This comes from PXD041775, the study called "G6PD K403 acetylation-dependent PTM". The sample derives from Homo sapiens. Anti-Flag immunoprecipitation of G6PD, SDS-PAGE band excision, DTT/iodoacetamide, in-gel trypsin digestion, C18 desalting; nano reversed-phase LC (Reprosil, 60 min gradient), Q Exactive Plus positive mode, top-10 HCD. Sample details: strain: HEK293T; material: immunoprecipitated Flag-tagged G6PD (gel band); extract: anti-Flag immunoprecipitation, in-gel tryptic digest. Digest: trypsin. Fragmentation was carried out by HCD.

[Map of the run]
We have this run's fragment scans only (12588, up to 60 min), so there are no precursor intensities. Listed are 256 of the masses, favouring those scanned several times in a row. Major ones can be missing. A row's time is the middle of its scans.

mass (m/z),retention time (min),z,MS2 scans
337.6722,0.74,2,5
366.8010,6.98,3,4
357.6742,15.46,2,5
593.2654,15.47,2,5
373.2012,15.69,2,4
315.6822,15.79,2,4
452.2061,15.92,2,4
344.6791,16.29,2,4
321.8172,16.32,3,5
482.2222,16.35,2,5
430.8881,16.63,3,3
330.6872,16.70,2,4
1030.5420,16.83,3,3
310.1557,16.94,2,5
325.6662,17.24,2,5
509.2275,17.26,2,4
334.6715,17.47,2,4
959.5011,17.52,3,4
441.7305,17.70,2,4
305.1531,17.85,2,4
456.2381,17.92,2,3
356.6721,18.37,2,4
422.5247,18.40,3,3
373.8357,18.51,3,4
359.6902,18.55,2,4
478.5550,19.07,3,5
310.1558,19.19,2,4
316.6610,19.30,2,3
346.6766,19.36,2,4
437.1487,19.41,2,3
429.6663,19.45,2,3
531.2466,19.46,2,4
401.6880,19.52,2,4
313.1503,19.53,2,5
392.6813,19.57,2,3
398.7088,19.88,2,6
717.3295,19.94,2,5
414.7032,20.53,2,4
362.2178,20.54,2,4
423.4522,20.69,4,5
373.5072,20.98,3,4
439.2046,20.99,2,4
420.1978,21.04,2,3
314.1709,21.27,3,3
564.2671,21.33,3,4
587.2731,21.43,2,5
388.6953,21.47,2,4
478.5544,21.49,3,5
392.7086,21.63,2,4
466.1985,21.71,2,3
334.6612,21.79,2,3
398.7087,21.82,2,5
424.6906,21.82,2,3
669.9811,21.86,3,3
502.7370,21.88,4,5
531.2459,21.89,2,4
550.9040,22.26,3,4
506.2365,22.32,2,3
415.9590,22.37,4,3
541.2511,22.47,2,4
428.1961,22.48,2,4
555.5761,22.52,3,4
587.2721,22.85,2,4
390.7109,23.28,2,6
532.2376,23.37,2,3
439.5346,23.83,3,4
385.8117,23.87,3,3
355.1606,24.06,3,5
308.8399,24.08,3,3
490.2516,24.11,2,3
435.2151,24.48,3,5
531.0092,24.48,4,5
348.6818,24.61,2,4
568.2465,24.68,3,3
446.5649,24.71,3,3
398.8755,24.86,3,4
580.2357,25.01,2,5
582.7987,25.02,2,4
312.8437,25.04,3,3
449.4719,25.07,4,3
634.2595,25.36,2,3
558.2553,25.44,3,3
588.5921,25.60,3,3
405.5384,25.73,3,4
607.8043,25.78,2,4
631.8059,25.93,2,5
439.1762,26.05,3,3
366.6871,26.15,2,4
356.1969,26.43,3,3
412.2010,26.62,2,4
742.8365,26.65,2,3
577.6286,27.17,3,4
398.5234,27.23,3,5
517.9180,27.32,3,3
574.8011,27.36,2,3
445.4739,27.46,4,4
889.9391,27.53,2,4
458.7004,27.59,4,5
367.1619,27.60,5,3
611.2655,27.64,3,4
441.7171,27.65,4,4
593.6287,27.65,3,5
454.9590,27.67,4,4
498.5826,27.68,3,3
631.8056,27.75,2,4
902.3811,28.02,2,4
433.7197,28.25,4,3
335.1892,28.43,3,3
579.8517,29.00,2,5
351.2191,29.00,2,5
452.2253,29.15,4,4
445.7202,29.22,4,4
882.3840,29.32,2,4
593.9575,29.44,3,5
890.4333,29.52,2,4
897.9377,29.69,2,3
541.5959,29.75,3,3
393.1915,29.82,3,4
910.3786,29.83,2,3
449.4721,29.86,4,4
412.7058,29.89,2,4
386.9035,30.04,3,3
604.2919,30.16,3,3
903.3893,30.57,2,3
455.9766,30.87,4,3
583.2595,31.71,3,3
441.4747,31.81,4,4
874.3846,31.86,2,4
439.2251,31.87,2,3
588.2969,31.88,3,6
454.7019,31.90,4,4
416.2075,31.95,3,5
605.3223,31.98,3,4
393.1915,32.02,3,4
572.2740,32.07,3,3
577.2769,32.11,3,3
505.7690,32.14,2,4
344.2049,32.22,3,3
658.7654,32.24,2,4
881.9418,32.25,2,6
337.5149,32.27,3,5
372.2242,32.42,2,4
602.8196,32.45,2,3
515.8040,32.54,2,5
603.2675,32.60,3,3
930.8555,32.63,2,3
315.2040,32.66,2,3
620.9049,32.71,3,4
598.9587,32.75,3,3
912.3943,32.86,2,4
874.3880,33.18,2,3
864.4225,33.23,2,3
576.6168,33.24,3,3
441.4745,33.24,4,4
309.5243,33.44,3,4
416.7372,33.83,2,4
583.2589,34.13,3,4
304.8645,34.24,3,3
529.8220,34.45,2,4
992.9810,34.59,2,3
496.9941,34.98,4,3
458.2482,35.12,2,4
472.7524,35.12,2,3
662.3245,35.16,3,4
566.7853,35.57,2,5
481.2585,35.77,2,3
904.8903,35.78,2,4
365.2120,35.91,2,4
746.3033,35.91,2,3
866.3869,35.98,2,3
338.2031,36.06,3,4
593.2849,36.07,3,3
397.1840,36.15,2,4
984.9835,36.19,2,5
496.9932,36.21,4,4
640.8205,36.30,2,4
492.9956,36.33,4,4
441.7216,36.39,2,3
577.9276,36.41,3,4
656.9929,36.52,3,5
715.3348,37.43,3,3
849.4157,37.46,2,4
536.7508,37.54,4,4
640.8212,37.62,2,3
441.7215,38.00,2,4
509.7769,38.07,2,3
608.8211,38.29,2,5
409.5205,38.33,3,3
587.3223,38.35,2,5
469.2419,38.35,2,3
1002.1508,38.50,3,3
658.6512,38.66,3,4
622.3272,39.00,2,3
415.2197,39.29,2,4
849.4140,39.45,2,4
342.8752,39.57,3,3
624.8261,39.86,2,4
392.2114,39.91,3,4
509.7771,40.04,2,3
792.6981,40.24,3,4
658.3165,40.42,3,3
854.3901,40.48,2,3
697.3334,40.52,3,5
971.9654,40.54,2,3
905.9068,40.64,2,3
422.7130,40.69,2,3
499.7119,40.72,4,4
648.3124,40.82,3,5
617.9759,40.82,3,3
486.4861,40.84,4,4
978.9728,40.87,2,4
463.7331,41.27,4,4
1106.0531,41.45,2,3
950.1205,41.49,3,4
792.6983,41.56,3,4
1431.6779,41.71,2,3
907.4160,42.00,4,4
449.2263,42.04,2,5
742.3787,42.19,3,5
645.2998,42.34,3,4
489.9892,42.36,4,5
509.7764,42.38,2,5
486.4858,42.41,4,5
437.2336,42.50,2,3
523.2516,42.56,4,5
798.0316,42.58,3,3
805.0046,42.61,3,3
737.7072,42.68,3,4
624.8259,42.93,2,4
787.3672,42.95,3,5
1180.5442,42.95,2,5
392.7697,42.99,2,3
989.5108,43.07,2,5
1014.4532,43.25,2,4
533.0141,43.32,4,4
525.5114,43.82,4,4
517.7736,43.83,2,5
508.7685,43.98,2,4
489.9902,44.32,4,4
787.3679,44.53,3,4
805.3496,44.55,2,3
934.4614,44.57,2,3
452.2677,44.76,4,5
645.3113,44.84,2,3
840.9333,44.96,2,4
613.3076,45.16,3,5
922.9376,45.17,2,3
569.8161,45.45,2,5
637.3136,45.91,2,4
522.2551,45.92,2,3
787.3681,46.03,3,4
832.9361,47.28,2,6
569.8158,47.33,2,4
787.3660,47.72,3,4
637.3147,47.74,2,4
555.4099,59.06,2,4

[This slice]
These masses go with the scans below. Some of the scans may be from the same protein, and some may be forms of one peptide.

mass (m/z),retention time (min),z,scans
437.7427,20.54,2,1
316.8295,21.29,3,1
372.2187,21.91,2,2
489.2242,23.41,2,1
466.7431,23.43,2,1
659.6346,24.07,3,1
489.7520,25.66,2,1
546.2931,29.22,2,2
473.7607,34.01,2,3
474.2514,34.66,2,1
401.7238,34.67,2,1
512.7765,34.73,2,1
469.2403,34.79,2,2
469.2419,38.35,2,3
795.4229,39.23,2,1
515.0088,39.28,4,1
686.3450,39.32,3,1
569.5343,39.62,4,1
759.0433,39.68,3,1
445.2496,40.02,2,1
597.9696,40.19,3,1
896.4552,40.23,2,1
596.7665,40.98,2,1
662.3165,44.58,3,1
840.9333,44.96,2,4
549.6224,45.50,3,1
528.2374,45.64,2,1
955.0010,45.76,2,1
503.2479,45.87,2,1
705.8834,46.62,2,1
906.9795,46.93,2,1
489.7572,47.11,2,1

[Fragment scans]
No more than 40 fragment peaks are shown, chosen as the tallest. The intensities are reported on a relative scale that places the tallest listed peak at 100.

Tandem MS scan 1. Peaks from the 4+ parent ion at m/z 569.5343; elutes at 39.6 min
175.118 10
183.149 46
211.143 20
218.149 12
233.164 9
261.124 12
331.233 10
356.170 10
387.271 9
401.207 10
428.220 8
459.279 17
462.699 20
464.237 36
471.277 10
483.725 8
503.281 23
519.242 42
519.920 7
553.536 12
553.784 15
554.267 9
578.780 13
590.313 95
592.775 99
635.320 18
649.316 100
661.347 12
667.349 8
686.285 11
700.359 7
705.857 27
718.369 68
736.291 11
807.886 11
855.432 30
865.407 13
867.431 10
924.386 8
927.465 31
Putative IDs:
1) AFHQSDTHIFIIM(ox)GASGDLAK: 99%
Protein: Glucose-6-phosphate 1-dehydrogenase (G6PD, P11413)
Labelled peaks: b11++ (649.316) | b10++ (592.775) | y6 (590.313) | y8 (718.369) | b9++ (519.242) | b12++ (705.857) | y5 (503.281) | b8++ (462.699) | p-CH4SO++++ 13C (553.784) | y9 (865.407) | y7 (661.347) | y2 (218.149) | p-CH4SO++++ (553.536) | internal-IM(ox) (261.124) | b14++ (807.886) | b6 (686.285) | y3 (331.233) | b3 (356.170) | b8 (924.386) | b13+++ (519.920) | y8-H2O (700.359)

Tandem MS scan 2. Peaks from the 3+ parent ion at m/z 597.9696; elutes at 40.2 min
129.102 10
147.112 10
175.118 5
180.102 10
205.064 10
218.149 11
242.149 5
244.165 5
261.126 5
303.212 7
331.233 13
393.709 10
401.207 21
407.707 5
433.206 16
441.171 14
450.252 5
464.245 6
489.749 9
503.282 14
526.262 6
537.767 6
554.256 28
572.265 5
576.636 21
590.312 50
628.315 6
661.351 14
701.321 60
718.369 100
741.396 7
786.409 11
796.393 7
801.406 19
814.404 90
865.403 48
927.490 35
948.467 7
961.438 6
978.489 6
Compared with scan 1, this peptide measures about 483.22 Da lighter. Recurring here: scan 1's y2, y3, y5, y6, y7, y8 and y9. Shifted by that mass, divided by the ion's charge: that scan's b8 to 441.171 (b4 here), b11++ to 407.707 (b7++ here), b12++ to 464.245 (b8++ here).
Putative IDs:
1) SDTHIFIIM(ox)GASGDLAK: 99%
Protein: Glucose-6-phosphate 1-dehydrogenase (G6PD, P11413)
Labelled peaks: y8 (718.369) | b7 (814.404) | b6 (701.321) | y6 (590.312) | y9 (865.403) | b8 (927.490) | b5 (554.256) | y9-CH4SO++ (401.207) | p-CH4SO+++ (576.636) | y9-CH4SO (801.406) | y9++ (433.206) | b4 (441.171) | y5 (503.282) | y7 (661.351) | y3 (331.233) | y15-H2O++ (786.409) | y2 (218.149) | y1 (147.112) | internal-M(ox)G (205.064) | y1-H2O (129.102) | y10++ (489.749) | b7-H2O (796.393) | b9++ (537.767) | a5 (526.262) | b8++ (464.245) | y10 (978.489) | b7++ (407.707) | internal-IM(ox) (261.126)

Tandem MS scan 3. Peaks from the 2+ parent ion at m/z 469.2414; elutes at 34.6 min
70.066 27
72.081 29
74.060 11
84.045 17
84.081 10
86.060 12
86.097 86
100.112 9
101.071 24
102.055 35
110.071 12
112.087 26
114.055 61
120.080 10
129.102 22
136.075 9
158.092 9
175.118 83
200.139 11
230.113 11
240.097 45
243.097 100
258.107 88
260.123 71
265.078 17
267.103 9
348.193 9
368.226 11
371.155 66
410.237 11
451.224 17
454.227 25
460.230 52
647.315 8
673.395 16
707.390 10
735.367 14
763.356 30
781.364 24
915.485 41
Putative IDs: unassigned

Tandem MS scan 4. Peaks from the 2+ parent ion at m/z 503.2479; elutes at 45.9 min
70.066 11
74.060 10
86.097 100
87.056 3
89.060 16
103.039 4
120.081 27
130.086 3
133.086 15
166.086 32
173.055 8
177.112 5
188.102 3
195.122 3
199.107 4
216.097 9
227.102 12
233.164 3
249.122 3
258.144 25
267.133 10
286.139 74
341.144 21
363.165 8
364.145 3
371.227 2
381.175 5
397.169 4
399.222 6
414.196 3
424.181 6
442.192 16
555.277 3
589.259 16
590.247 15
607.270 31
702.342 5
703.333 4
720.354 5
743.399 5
Putative IDs:
1) DGLLPENTF: 99%
Protein: Glucose-6-phosphate 1-dehydrogenase (G6PD, P11413)
Labelled peaks: imm. L/I (86.097) | b3 (286.139) | y1 (166.086) | y5 (607.270) | imm. F (120.081) | a3 (258.144) | internal-PEN (341.144) | y5-H2O (589.259) | internal-PENT (442.192) | y5-NH3 (590.247) | internal-PE (227.102) | imm. P (70.066) | imm. T (74.060) | y2 (267.133) | internal-NT (216.097) | y3-H2O (363.165) | b2 (173.055) | b4 (399.222) | y6-H2O (702.342) | y6 (720.354) | y3 (381.175) | y6-NH3 (703.333) | internal-PE-CO (199.107) | y3-NH3 (364.145) | y2-H2O (249.122) | internal-NT-CO (188.102) | imm. N (87.056) | a4 (371.227)

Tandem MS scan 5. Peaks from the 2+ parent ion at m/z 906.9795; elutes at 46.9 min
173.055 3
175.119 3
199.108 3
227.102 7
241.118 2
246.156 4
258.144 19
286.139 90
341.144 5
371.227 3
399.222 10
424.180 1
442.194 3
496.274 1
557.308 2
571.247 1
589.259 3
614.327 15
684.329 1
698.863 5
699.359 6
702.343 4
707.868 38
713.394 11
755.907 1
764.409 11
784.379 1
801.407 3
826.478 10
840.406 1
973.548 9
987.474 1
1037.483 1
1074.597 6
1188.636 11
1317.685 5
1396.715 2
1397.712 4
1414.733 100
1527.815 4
Putative IDs: unidentified

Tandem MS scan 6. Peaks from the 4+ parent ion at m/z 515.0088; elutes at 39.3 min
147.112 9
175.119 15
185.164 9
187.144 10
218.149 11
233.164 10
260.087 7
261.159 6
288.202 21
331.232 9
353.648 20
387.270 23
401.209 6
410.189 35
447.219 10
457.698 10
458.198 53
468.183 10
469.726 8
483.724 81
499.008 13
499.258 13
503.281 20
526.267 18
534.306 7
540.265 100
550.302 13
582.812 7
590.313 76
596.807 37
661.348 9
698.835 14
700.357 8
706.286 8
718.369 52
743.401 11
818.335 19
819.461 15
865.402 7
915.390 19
Against scan 1, the neutral mass is about 218.10 Da lighter. The peaks in common include that scan's y2, y3, y5, y6, y7, y8 and y9. Shifted by that mass, divided by the ion's charge: scan 1's b6 to 468.183 (b4 here), b8 to 706.286 (b6 here), b8++ to 353.648 (b6++ here), b9++ to 410.189 (b7++ here), b10++ to 483.724 (b8++ here).
Putative IDs:
1) HQSDTHIFIIM(ox)GASGDLAK: 99%
Protein: Glucose-6-phosphate 1-dehydrogenase (G6PD, P11413)
Labelled peaks: b9++ (540.265) | b8++ (483.724) | y6 (590.313) | y8 (718.369) | b10++ (596.807) | b7++ (410.189) | b6++ (353.648) | y5 (503.281) | b12++ (698.835) | p-CH4SO++++ 13C (499.258) | p-CH4SO++++ (499.008) | y2 (218.149) | b11+++ (447.219) | internal-IF-CO (233.164) | b4 (468.183) | y7 (661.348) | y3 (331.232) | y1 (147.112) | y8-H2O (700.357) | b6 (706.286) | internal-SGD (260.087) | y9 (865.402) | internal-IF (261.159)

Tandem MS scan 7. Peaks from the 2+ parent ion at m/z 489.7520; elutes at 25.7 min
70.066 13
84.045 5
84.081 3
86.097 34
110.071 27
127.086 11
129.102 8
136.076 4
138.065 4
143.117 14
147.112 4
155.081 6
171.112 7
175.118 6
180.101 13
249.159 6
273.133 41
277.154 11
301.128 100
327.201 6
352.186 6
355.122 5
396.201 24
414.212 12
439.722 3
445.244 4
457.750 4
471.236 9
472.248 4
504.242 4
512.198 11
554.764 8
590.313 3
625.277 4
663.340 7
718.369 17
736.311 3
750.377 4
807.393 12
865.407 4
Relative to scan 2, the neutral mass is about 813.40 Da lighter. Recurring here: scan 2's y1, y6, y8 and y9.
Putative IDs:
1) IM(ox)GASGDLAK: 65%
Protein: Glucose-6-phosphate 1-dehydrogenase (G6PD, P11413), if the peptide is right
Labelled peaks: imm. L/I (86.097) | y8 (718.369) | y1-H2O (129.102) | y1 (147.112) | p-CH4SO++ (457.750) | y9 (865.407) | imm. K-NH3 (84.081) | y6 (590.313)

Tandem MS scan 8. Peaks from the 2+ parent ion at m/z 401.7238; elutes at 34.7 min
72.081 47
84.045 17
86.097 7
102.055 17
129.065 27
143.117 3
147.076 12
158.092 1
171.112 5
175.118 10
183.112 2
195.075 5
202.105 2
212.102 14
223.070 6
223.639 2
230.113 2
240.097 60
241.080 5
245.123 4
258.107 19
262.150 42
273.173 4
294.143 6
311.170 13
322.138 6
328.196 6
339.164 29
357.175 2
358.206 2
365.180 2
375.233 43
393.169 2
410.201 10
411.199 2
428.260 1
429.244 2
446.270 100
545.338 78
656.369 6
Putative IDs:
1) EQVALSR: 99%
Protein: Glucose-6-phosphate 1-dehydrogenase (G6PD, P11413)
Labelled peaks: y4 (446.270) | y5 (545.338) | b2-H2O (240.097) | imm. V (72.081) | y3 (375.233) | y2 (262.150) | b3-H2O (339.164) | b2 (258.107) | imm. E-H2O (84.045) | a1 (102.055) | y1 (175.118) | b4-H2O (410.201) | imm. L/I (86.097) | y6-NH3 (656.369) | y6-H2O++ (328.196) | b2-NH3 (241.080) | internal-VA (171.112) | y2-NH3 (245.123) | y5++ (273.173) | internal-VA-CO (143.117) | a2 (230.113) | y4++ (223.639) | y4-NH3 (429.244) | y3-NH3 (358.206) | b3 (357.175) | y1-NH3 (158.092) | y4-H2O (428.260)

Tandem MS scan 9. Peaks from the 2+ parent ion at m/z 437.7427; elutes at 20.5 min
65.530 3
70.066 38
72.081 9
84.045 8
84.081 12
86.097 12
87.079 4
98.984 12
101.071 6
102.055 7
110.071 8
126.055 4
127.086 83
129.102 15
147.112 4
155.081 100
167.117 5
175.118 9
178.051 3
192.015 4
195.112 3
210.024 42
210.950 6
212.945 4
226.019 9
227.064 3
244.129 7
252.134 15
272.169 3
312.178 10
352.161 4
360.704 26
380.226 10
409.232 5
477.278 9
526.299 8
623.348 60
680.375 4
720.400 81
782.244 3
Putative IDs:
1) PPGPPGPAGK: 60%
Protein: Collagen alpha-1(I) chain (COL1A1, P02452) (or a close relative), if the peptide is right
Labelled peaks: y7 (623.348) | imm. P (70.066) | b3 (252.134) | y1-H2O (129.102) | imm. K-NH3 (84.081) | y7++ (312.178) | y6 (526.299) | a2 (167.117) | y8 (680.375) | y1 (147.112) | b2 (195.112)

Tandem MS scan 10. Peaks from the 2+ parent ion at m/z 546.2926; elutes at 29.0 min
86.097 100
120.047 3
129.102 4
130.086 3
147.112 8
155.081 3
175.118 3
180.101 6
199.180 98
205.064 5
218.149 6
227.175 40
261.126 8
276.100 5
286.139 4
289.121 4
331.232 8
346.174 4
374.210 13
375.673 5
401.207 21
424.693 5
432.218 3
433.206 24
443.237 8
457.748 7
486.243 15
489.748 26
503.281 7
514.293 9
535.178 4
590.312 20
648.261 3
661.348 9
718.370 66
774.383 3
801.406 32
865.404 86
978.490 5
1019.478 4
Relative to scan 2, the neutral mass is about 700.32 Da lighter. Shared peaks include scan 2's y5, y6, y7, y8, y9, y9++, y10 and y10++. Shifted by that mass: scan 2's b8 to 227.175 (b2 here).
Putative IDs:
1) IIM(ox)GASGDLAK: 99%
Protein: Glucose-6-phosphate 1-dehydrogenase (G6PD, P11413)
Labelled peaks: imm. L/I (86.097) | a2 (199.180) | y9 (865.404) | y8 (718.370) | b2 (227.175) | y9-CH4SO (801.406) | y10++ (489.748) | y9++ (433.206) | y9-CH4SO++ (401.207) | y6 (590.312) | b3 (374.210) | p-CH4SO++ (514.293) | y7 (661.348) | y1 (147.112) | y3 (331.232) | internal-IM(ox) (261.126) | y5 (503.281) | y10-CH4SO++ (457.748) | y2 (218.149) | y9-NH3++ (424.693) | y10 (978.490) | internal-M(ox)G (205.064) | internal-M(ox)GA (276.100) | internal-GDL (286.139) | y1-H2O (129.102) | y1-NH3 (130.086)

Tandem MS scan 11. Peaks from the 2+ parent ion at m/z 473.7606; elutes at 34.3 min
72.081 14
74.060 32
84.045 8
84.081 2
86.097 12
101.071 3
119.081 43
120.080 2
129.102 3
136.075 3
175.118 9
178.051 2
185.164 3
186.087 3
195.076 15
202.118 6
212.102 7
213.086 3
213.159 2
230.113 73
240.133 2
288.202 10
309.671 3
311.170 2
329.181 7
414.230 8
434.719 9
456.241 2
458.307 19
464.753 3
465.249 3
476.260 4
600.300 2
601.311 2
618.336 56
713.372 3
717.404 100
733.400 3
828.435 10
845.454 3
Putative IDs:
1) TQVC(cam)GILR: 99%
Protein: Glucose-6-phosphate 1-dehydrogenase (G6PD, P11413)
Labelled peaks: y6 (717.404) | b2 (230.113) | y5 (618.336) | a1 (74.060) | y4 (458.307) | imm. V (72.081) | imm. L/I (86.097) | y2 (288.202) | y7-NH3 (828.435) | y1 (175.118) | imm. Q-NH3 (84.045) | b3 (329.181) | b2-H2O (212.102) | a2 (202.118) | imm. Q (101.071) | p-NH3++ (465.249) | y5++ (309.671) | b2-NH3 (213.086) | p-H2O++ (464.753) | y5-NH3 (601.311) | b3-H2O (311.170)

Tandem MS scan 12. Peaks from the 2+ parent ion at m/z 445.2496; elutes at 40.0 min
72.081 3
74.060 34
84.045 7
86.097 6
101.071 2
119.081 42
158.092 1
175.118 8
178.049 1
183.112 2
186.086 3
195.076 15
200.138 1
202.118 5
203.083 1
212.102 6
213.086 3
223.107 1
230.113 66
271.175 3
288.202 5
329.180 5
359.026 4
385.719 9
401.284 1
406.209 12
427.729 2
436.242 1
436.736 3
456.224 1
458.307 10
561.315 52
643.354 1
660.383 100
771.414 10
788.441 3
Compared with scan 11, the neutral mass is about 57.02 Da lighter. The peaks in common include that scan's b2, b3, y1, y2 and y4. Moved by the same mass: that scan's y5 to 561.315, y6 to 660.383.
Putative IDs:
1) TQVCGILR: 99%
Protein: Glucose-6-phosphate 1-dehydrogenase (G6PD, P11413)
Labelled peaks: y6 (660.383) | b2 (230.113) | y5 (561.315) | a1 (74.060) | y7-NH3 (771.414) | y4 (458.307) | y1 (175.118) | imm. Q-NH3 (84.045) | b2-H2O (212.102) | imm. L/I (86.097) | y2 (288.202) | a2 (202.118) | b3 (329.180) | p-NH3++ (436.736) | y7 (788.441) | b2-NH3 (213.086) | imm. V (72.081) | y2-NH3 (271.175) | imm. Q (101.071) | y3 (401.284) | y6-NH3 (643.354) | y1-NH3 (158.092) | p-H2O++ (436.242) | internal-VC (203.083)

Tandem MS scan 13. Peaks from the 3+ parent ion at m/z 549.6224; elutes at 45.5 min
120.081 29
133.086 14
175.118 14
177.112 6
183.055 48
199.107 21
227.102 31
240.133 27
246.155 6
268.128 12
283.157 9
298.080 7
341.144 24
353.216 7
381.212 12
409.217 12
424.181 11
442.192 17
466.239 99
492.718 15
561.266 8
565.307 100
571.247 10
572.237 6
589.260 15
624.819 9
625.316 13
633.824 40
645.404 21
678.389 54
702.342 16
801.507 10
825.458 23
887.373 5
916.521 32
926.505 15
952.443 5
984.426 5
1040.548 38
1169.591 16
Putative IDs:
1) D(-h2o)GLLPENTFIVGYAR: 85%
Protein: Glucose-6-phosphate 1-dehydrogenase (G6PD, P11413)
Labelled peaks: y5 (565.307) | y4 (466.239) | y6 (678.389) | y11++ (633.824) | y9 (1040.548) | internal-PE (227.102) | imm. F (120.081) | a3 (240.133) | internal-PEN (341.144) | y7 (825.458) | internal-PE-CO (199.107) | internal-PENT (442.192) | y10 (1169.591) | internal-PENTFI (702.342) | y8 (926.505) | internal-PENTF (589.260) | y1 (175.118) | y11-NH3++ (625.316) | b4 (381.212) | b3 (268.128) | y3 (409.217) | y11-H2O++ (624.819) | y5++ (283.157) | a4 (353.216) | y2 (246.155) | b9-NH3 (952.443)

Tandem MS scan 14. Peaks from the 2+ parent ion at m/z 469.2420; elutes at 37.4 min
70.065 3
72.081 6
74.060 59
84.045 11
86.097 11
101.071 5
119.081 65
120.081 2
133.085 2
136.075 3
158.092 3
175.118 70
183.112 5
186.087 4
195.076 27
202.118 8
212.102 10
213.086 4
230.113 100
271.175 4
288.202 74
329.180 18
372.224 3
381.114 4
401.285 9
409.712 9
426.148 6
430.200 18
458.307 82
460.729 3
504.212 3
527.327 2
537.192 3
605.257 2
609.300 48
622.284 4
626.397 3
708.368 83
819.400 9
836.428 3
Compared with scan 11, this peptide measures about 9.04 Da lighter. Shared peaks include scan 11's b2, b3, y1, y2 and y4. Moved by the same mass: scan 11's y5 to 609.300, y6 to 708.368.
Putative IDs:
1) TQVC(triox)GILR: 90%
Protein: Glucose-6-phosphate 1-dehydrogenase (G6PD, P11413)
Labelled peaks: b2 (230.113) | y6 (708.368) | y4 (458.307) | y2 (288.202) | y1 (175.118) | a1 (74.060) | y5 (609.300) | b3 (329.180) | imm. Q-NH3 (84.045) | imm. L/I (86.097) | b2-H2O (212.102) | y7-NH3 (819.400) | y3 (401.285) | a2 (202.118) | imm. V (72.081) | imm. Q (101.071) | y2-NH3 (271.175) | b2-NH3 (213.086) | p-NH3++ (460.729) | b5 (537.192) | y7 (836.428) | y1-NH3 (158.092)

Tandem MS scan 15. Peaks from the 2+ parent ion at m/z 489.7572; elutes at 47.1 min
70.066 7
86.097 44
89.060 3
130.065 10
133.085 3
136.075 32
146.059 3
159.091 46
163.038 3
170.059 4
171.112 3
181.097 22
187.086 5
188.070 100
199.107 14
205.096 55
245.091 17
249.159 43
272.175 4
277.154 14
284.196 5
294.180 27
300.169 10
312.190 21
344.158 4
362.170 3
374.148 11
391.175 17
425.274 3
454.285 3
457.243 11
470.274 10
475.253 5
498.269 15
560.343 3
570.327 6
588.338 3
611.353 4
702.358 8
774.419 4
Putative IDs:
1) IYPTIWW: 95%
Protein: Glucose-6-phosphate 1-dehydrogenase (G6PD, P11413)
Labelled peaks: y1 (205.096) | imm. W (159.091) | imm. L/I (86.097) | a2 (249.159) | imm. Y (136.075) | internal-PTI-H2O (294.180) | internal-PT-H2O (181.097) | internal-PTI (312.190) | y2 (391.175) | internal-PTIW (498.269) | b2 (277.154) | internal-PT (199.107) | b4-H2O (457.243) | internal-IW (300.169) | y5 (702.358) | imm. P (70.066) | b5-H2O (570.327) | y1-H2O (187.086) | b4 (475.253) | b6 (774.419) | internal-YPT-H2O (344.158) | internal-IW-CO (272.175) | a5 (560.343) | b5 (588.338) | internal-PT-CO (171.112) | internal-YPT (362.170)

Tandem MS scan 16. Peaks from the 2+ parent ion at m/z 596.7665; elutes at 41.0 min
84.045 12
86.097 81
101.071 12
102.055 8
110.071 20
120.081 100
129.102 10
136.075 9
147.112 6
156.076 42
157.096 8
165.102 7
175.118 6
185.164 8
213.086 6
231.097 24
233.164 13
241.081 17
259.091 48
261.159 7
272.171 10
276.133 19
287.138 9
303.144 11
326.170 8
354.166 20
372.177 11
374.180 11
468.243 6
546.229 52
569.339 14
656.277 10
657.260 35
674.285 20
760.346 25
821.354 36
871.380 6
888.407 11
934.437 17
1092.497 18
Putative IDs:
1) EELFQGDAFH: 99%
Protein: Glucose-6-phosphate 1-dehydrogenase (G6PD, P11413)
Labelled peaks: imm. F (120.081) | imm. L/I (86.097) | y5 (546.229) | b2 (259.091) | y1 (156.076) | y7 (821.354) | y6-NH3 (657.260) | a2 (231.097) | imm. H (110.071) | y6 (674.285) | b3-H2O (354.166) | internal-FQ (276.133) | y8 (934.437) | b2-H2O (241.081) | internal-LF-CO (233.164) | imm. Q (101.071) | imm. E-H2O (84.045) | b3 (372.177) | y2 (303.144) | y3 (374.180) | y6-H2O (656.277) | a1 (102.055) | internal-LF (261.159)

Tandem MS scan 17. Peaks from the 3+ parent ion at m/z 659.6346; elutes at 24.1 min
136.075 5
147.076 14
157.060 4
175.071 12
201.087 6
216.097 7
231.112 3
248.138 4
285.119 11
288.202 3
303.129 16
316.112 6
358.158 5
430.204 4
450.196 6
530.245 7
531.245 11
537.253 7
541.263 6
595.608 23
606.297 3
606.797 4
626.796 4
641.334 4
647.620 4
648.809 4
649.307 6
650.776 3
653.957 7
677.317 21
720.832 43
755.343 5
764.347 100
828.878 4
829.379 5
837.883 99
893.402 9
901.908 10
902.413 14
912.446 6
Putative IDs:
1) SSQFSSGSQSSRDVTSSSR: 90%
Protein: Keratin, type I cytoskeletal 14 (KRT14, P02533) (or a close relative), a common contaminant
Labelled peaks: y15++ (764.347) | y16++ (837.883) | y13++ (677.317) | b3 (303.129) | a2 (147.076) | b2 (175.071) | b3-H2O (285.119) | y17-NH3++ (893.402) | internal-SQ (216.097) | y5 (537.253) | p-NH3+++ (653.957) | b4 (450.196) | y10++ (541.263) | y12++ 13C (649.307) | y16-NH3++ (829.379) | y15-H2O++ (755.343) | y12++ (648.809) | b2-H2O (157.060) | y16-H2O++ (828.878)

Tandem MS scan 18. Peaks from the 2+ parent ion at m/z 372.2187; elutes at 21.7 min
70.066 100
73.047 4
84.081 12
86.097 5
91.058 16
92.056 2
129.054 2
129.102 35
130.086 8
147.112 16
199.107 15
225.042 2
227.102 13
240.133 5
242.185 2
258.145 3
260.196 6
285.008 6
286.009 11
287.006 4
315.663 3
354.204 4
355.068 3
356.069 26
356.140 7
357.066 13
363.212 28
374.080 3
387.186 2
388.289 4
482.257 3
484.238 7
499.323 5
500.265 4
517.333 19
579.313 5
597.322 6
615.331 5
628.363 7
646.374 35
Putative IDs:
1) LSGPELK: 20%
2) ISGPEIK: 20%
3) PTPSTLK: 10%
Protein: Protein Shroom3 (SHROOM3, Q8TF72) (or a close relative), if the peptide is right
Labelled peaks (first sequence): imm. P (70.066) | y1-H2O (129.102) | p-H2O++ (363.212) | y1 (147.112) | internal-PE-CO (199.107) | internal-PE (227.102) | imm. K-NH3 (84.081) | y1-NH3 (130.086) | b5 (484.238) | b6 (597.322) | y2 (260.196) | imm. L/I (86.097) | b3-H2O (240.133) | b6-H2O (579.313) | b3 (258.145) | y2-H2O (242.185)

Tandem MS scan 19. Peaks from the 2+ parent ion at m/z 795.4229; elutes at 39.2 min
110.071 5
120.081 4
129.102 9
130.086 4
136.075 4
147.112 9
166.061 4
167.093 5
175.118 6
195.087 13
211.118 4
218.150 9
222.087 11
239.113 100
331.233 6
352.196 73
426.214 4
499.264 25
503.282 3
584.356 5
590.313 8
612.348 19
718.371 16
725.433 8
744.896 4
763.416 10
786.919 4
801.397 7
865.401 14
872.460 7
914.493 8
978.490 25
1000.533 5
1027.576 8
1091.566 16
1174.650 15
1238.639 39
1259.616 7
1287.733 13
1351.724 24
Compared with scan 2, the neutral mass is about 202.06 Da lighter. The peaks in common include that scan's y1, y2, y3, y5, y6, y8, y9 and y10. Moved by the same mass: that scan's b4 to 239.113 (b2 here), b5 to 352.196 (b3 here), b6 to 499.264 (b4 here), b7 to 612.348 (b5 here), b8 to 725.433 (b6 here).
Putative IDs:
1) THIFIIM(ox)GASGDLAK: 99%
Protein: Glucose-6-phosphate 1-dehydrogenase (G6PD, P11413)
Labelled peaks: b2 (239.113) | b3 (352.196) | y12 (1238.639) | y10 (978.490) | b4 (499.264) | y13 (1351.724) | b5 (612.348) | y11 (1091.566) | y8 (718.371) | y12-CH4SO (1174.650) | y9 (865.401) | y13-CH4SO (1287.733) | p-CH4SO++ (763.416) | y1 (147.112) | y2 (218.150) | y1-H2O (129.102) | y6 (590.313) | b6 (725.433) | y11-CH4SO (1027.576) | y10-CH4SO (914.493) | b7 (872.460) | b12 (1259.616) | y3 (331.233) | b9 (1000.533) | a5 (584.356) | imm. H (110.071) | a2 (211.118) | imm. F (120.081) | y14++ (744.896) | y1-NH3 (130.086) | y5 (503.282)

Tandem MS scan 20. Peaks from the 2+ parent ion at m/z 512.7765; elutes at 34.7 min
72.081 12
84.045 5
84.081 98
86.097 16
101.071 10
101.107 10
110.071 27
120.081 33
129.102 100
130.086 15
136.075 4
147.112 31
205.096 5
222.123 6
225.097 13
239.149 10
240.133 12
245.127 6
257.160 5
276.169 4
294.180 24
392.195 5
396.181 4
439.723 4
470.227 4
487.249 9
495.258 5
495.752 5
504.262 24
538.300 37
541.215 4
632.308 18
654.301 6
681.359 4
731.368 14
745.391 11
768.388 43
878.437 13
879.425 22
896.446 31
Putative IDs:
1) KDDKMLFK: 90%
Protein: Testicular spindle-associated protein SHCBP1L (SHCBP1L, Q9BZQ2)
Labelled peaks: y1-H2O (129.102) | imm. K-NH3 (84.081) | y4 (538.300) | imm. F (120.081) | y1 (147.112) | y7 (896.446) | p-NH3++ (504.262) | y2 (294.180) | y7-NH3 (879.425) | imm. L/I (86.097) | y1-NH3 (130.086) | b6 (731.368) | b7 (878.437) | a1 (101.107) | b4 (487.249) | internal-MLF (392.195) | b7++ (439.723) | y2-H2O (276.169) | b4-NH3 (470.227)

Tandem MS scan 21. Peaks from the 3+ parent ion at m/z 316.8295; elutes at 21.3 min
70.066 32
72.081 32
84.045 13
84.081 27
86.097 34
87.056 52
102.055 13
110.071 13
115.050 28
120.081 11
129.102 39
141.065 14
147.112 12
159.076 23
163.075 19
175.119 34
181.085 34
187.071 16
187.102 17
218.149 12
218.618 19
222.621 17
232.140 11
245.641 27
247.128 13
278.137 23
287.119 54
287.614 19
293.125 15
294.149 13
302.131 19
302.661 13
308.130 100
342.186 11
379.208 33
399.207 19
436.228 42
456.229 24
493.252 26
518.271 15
Putative IDs:
1) GGR(me)GGGGGGFR: 85%
Protein: H/ACA ribonucleoprotein complex subunit 1 (GAR1, Q9NY12)
Labelled peaks: a2 (87.056) | y4 (436.228) | y1 (175.119) | y3 (379.208) | b2 (115.050) | y5 (493.252) | b6 (456.229) | y4++ (218.618) | b5 (399.207) | y5++ (247.128) | imm. F (120.081) | b4 (342.186)

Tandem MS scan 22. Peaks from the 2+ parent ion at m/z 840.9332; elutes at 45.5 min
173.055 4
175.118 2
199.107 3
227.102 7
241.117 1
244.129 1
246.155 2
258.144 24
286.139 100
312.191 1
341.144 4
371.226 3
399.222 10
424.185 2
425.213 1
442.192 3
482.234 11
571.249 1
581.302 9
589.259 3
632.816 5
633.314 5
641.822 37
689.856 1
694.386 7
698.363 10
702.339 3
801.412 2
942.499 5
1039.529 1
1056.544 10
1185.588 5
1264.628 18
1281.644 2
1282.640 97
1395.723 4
Putative IDs: unknown

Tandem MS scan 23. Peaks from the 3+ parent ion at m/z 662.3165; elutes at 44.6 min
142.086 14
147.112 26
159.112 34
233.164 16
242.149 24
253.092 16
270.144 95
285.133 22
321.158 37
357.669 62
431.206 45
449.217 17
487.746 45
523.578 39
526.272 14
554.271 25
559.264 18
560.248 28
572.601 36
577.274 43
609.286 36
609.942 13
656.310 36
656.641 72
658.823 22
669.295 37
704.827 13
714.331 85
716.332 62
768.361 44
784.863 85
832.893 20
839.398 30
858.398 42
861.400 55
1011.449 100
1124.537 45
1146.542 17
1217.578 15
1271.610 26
Putative IDs: unidentified

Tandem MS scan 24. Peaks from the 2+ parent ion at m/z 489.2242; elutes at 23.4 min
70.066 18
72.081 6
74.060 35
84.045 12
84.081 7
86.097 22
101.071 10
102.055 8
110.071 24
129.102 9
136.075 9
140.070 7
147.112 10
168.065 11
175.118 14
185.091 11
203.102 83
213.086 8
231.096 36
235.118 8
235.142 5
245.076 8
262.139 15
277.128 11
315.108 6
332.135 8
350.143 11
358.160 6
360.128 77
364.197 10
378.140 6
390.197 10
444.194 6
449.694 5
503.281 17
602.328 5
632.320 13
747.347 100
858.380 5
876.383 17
Putative IDs:
1) TEDELQDK: 99%
Protein: Beta-casein (CSN2, P02666, Bos taurus), a common contaminant
Labelled peaks: y6 (747.347) | a2 (203.102) | b2 (231.096) | a1 (74.060) | imm. L/I (86.097) | y7 (876.383) | y4 (503.281) | y2 (262.139) | y5 (632.320) | imm. E-H2O (84.045) | y1 (147.112) | imm. Q (101.071) | y3 (390.197) | y1-H2O (129.102) | imm. E (102.055) | internal-ED (245.076) | b2-H2O (213.086) | imm. K-NH3 (84.081) | internal-DEL (358.160) | y7-H2O (858.380)

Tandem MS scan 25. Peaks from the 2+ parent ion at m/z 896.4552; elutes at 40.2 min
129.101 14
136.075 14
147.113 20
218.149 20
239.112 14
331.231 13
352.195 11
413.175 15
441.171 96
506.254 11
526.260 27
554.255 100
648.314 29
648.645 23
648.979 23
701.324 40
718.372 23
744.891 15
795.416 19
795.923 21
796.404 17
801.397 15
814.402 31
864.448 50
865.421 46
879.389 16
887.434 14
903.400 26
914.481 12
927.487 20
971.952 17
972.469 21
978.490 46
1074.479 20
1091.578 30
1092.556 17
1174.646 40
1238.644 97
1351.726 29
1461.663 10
The same neutral mass as scan 2, in a different charge state and at about the same time. The peaks in common include that scan's b6, b7, b8, y1, y2, y3, y8 and y10.
Putative IDs:
1) SDTHIFIIM(ox)GASGDLAK: 99%
Protein: Glucose-6-phosphate 1-dehydrogenase (G6PD, P11413)
Labelled peaks: b5 (554.255) | y12 (1238.644) | b4 (441.171) | p-CH4SO++ (864.448) | y10 (978.490) | b6 (701.324) | y12-CH4SO (1174.646) | b7 (814.402) | y11 (1091.578) | y13 (1351.726) | a5 (526.260) | y8 (718.372) | y15++ 13C (795.923) | b8 (927.487) | y2 (218.149) | y1 (147.113) | y15++ (795.416) | b7-H2O (796.404) | a4 (413.175) | y14++ (744.891) | y1-H2O (129.101) | internal-TH (239.112) | p-H2O++ (887.434) | y3 (331.231) | internal-THI (352.195) | b14 (1461.663)

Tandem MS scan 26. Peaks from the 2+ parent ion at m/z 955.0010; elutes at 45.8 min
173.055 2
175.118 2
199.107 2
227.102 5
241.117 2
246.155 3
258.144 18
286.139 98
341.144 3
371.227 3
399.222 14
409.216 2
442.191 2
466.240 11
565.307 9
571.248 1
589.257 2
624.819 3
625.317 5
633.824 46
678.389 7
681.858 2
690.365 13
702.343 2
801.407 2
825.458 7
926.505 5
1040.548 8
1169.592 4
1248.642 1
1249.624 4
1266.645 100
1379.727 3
Putative IDs:
1) DGLLPENTFIVGYARSR isolated at M+1: 55%
Protein: Glucose-6-phosphate 1-dehydrogenase (G6PD, P11413), if the peptide is right
Labelled peaks: y11-NH3 (1266.645) | b3 (286.139) | y11-NH3++ (633.824) | a3 (258.144) | b4 (399.222) | b6 (625.317) | internal-PE (227.102) | internal-PEN (341.144) | a4 (371.227) | internal-PENTFI (702.343) | b2 (173.055) | internal-PENT (442.191) | y1 (175.118) | internal-PE-CO (199.107) | internal-PENTF (589.257)

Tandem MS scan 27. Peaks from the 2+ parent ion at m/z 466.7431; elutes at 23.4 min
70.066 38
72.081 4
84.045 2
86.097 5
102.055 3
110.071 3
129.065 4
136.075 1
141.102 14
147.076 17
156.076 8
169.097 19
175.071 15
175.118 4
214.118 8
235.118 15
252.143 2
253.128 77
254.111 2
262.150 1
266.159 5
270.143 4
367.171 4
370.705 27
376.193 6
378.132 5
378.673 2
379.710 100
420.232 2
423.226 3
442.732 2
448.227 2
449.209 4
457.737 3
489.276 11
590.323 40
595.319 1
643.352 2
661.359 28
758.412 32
Putative IDs:
1) SSPATADKR: 99%
Protein: Protein Shroom3 (SHROOM3, Q8TF72)
Labelled peaks: y7++ (379.710) | y5 (590.323) | imm. P (70.066) | y7 (758.412) | y6 (661.359) | y7-H2O++ (370.705) | internal-PA (169.097) | a2 (147.076) | b2 (175.071) | internal-PA-CO (141.102) | y4 (489.276) | internal-PAT (270.143) | y1 (175.118) | p-H2O++ (457.737) | y8++ (423.226) | y6-H2O (643.352) | b3-H2O (254.111)

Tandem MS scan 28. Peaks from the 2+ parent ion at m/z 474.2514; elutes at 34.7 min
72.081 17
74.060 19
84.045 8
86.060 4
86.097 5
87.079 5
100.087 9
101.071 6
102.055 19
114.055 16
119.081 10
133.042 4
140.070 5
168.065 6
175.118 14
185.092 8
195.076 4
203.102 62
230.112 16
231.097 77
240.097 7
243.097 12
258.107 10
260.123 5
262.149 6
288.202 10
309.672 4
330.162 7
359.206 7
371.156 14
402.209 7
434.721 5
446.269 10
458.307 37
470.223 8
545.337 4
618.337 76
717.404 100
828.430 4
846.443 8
Against scan 11, this peptide measures about 0.98 Da heavier. Recurring here: scan 11's y1, y2, y4, y5, y5++ and y6. Moved by the same mass: that scan's b2 to 231.097, b3 to 330.162.
Putative IDs:
1) TQ(deam)VC(cam)GILR: 99%
Protein: Glucose-6-phosphate 1-dehydrogenase (G6PD, P11413)
Labelled peaks: y6 (717.404) | b2 (231.097) | y5 (618.337) | a2 (203.102) | y4 (458.307) | a1 (74.060) | imm. V (72.081) | y1 (175.118) | y2 (288.202) | y7 (846.443) | y6++ (359.206) | b3 (330.162) | imm. L/I (86.097) | y5++ (309.672) | imm. C(cam) (133.042)

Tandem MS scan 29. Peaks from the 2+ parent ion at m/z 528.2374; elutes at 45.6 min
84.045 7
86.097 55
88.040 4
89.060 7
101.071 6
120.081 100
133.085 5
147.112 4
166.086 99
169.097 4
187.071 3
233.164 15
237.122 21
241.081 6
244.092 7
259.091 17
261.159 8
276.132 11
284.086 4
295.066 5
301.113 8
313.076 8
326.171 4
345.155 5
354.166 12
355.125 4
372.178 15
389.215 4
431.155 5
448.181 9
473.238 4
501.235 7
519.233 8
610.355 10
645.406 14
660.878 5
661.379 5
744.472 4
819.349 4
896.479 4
Relative to scan 16, this peptide measures about 137.06 Da lighter. Recurring here: scan 16's b2 and b3. Shifted by that mass: scan 16's y2 to 166.086 (y1 here), y3 to 237.122 (y2 here).
Putative IDs:
1) EELFQGDAF: 98%
Protein: Glucose-6-phosphate 1-dehydrogenase (G6PD, P11413)
Labelled peaks: imm. F (120.081) | y1 (166.086) | imm. L/I (86.097) | y2 (237.122) | b2 (259.091) | b3 (372.178) | internal-LF-CO (233.164) | b3-H2O (354.166) | internal-FQ (276.132) | internal-FQGD (448.181) | internal-QGD (301.113) | internal-LF (261.159) | p-H2O++ (519.233) | imm. E-H2O (84.045) | b4-H2O (501.235) | internal-GDA (244.092) | imm. Q (101.071) | b2-H2O (241.081) | imm. D (88.040) | b7 (819.349) | internal-LFQ (389.215) | internal-DA (187.071)

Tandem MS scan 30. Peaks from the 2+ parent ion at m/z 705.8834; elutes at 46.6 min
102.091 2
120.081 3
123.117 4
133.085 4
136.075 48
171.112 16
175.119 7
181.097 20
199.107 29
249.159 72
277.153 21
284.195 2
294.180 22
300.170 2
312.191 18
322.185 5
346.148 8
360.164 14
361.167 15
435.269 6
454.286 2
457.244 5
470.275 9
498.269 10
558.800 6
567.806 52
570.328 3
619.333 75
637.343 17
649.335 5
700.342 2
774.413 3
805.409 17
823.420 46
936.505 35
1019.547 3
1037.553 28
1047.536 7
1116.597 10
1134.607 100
Compared with scan 15, this peptide measures about 432.25 Da heavier. The peaks in common include that scan's b2 and b6. Moved by the same mass: scan 15's y1 to 637.343 (y4 here), y2 to 823.420 (y5 here), y5 to 1134.607 (y8 here).
Putative IDs:
1) IYPTIWW(ox)LFR: 90%
Protein: Glucose-6-phosphate 1-dehydrogenase (G6PD, P11413)
Labelled peaks: y8 (1134.607) | y4-H2O (619.333) | a2 (249.159) | y8++ (567.806) | imm. Y (136.075) | y5 (823.420) | y6 (936.505) | internal-PT (199.107) | y7 (1037.553) | internal-PTI-H2O (294.180) | b2 (277.153) | internal-PT-H2O (181.097) | internal-PTI (312.191) | y4 (637.343) | internal-PT-CO (171.112) | internal-PTIW (498.269) | y8-H2O (1116.597) | y1 (175.119) | y3 (435.269) | y8-H2O++ (558.800) | y2 (322.185) | y9++ (649.335) | b4-H2O (457.244) | b5-H2O (570.328) | imm. F (120.081) | b6 (774.413) | y7-H2O (1019.547) | internal-IW (300.170) | internal-PTIWW(ox) (700.342)

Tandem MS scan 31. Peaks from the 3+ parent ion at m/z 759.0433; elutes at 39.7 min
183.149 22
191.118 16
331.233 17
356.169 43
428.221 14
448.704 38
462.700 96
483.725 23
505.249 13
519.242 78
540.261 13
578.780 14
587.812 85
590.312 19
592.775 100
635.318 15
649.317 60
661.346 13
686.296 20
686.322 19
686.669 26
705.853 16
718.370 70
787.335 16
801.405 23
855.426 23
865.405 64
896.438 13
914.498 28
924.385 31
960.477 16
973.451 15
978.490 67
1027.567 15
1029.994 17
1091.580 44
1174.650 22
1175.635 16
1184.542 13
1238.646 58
The same neutral mass as scan 1, at another charge and at about the same time. Shared peaks include scan 1's b10++, b11++, b12++, y3, y6, y7, y8 and y9.
Putative IDs:
1) AFHQSDTHIFIIM(ox)GASGDLAK: 99%
Protein: Glucose-6-phosphate 1-dehydrogenase (G6PD, P11413)
Labelled peaks: b10++ (592.775) | b8++ (462.700) | b9++ (519.242) | y8 (718.370) | y10 (978.490) | y9 (865.405) | b11++ (649.317) | y12 (1238.646) | y11 (1091.580) | b3 (356.169) | b8 (924.385) | y9-CH4SO (801.405) | y6 (590.312) | y3 (331.233) | b12++ (705.853) | a2 (191.118) | y18++ (960.477) | b7 (787.335) | y11-CH4SO (1027.567) | y7 (661.346) | b10 (1184.542)

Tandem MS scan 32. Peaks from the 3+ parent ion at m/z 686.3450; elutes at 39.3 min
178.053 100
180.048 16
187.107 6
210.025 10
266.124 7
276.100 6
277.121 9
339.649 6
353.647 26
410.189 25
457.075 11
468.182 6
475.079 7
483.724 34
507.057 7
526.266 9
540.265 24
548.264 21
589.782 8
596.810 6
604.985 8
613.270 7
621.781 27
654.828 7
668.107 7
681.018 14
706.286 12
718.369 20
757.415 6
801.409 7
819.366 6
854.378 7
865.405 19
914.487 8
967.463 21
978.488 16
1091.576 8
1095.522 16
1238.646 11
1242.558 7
Same neutral mass as scan 6, at another charge and at about the same time. Recurring here: scan 6's b6, b6++, b7++, b8++, b9++, b10++, y8 and y9.
Putative IDs:
1) HQSDTHIFIIM(ox)GASGDLAK: 90%
Protein: Glucose-6-phosphate 1-dehydrogenase (G6PD, P11413)
Labelled peaks: b8++ (483.724) | b6++ (353.647) | b7++ (410.189) | b9++ (540.265) | y8 (718.369) | y9 (865.405) | y10 (978.488) | b6 (706.286) | y12 (1238.646) | y10-CH4SO (914.487) | y11 (1091.576) | y9-CH4SO (801.409) | b2 (266.124) | b10++ (596.810) | b4 (468.182) | b7 (819.366) | internal-M(ox)GA (276.100)

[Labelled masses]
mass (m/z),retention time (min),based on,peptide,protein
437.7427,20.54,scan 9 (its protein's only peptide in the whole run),PPGPPGPAGK (uncertain),"COL1A1 (or a close relative), if the peptide is right (rests on one peptide)"
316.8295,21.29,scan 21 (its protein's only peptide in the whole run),GGR(me)GGGGGGFR,GAR1 (rests on one peptide)
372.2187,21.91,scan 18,LSGPELK (only a guess),"SHROOM3 (or a close relative), if the peptide is right"
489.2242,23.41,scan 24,TEDELQDK,"CSN2 of Bos taurus, a contaminant"
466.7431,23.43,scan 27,SSPATADKR,SHROOM3
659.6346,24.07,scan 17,SSQFSSGSQSSRDVTSSSR,"KRT14 (or a close relative), a contaminant"
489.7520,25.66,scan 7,IM(ox)GASGDLAK (uncertain),"G6PD, if the peptide is right"
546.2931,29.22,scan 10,IIM(ox)GASGDLAK,G6PD
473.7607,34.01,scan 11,TQVC(cam)GILR,G6PD
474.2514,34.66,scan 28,TQ(deam)VC(cam)GILR,G6PD
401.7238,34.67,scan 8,EQVALSR,G6PD
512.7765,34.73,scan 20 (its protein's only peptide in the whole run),KDDKMLFK,SHCBP1L (rests on one peptide)
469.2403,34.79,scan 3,unknown,-
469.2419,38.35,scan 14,TQVC(triox)GILR,G6PD
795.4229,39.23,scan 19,THIFIIM(ox)GASGDLAK,G6PD
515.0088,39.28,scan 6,HQSDTHIFIIM(ox)GASGDLAK,G6PD
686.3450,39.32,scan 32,HQSDTHIFIIM(ox)GASGDLAK,G6PD
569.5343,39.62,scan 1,AFHQSDTHIFIIM(ox)GASGDLAK,G6PD
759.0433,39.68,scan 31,AFHQSDTHIFIIM(ox)GASGDLAK,G6PD
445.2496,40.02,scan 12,TQVCGILR,G6PD
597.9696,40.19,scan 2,SDTHIFIIM(ox)GASGDLAK,G6PD
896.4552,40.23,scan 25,SDTHIFIIM(ox)GASGDLAK,G6PD
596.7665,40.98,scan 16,EELFQGDAFH,G6PD
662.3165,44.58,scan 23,unknown,-
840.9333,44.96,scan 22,unknown,-
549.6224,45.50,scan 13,D(-h2o)GLLPENTFIVGYAR,G6PD
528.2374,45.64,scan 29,EELFQGDAF,G6PD
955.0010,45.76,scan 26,DGLLPENTFIVGYARSR isolated at M+1 (uncertain),"G6PD, if the peptide is right"
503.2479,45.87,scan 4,DGLLPENTF,G6PD
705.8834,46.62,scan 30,IYPTIWW(ox)LFR,G6PD
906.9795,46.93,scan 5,unknown,-
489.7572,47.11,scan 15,IYPTIWW,G6PD

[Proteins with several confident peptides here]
- Scans 1, 2, 4, 6, 8, 10, 11, 12, 13, 14, 15, 16, 19, 25, 28, 29, 30, 31 and 32: 13 peptides of Glucose-6-phosphate 1-dehydrogenase (G6PD, P11413). These scans cover residues 3-45 and 48-72 of its 515 residues. Scans 7 and 26 may belong here too.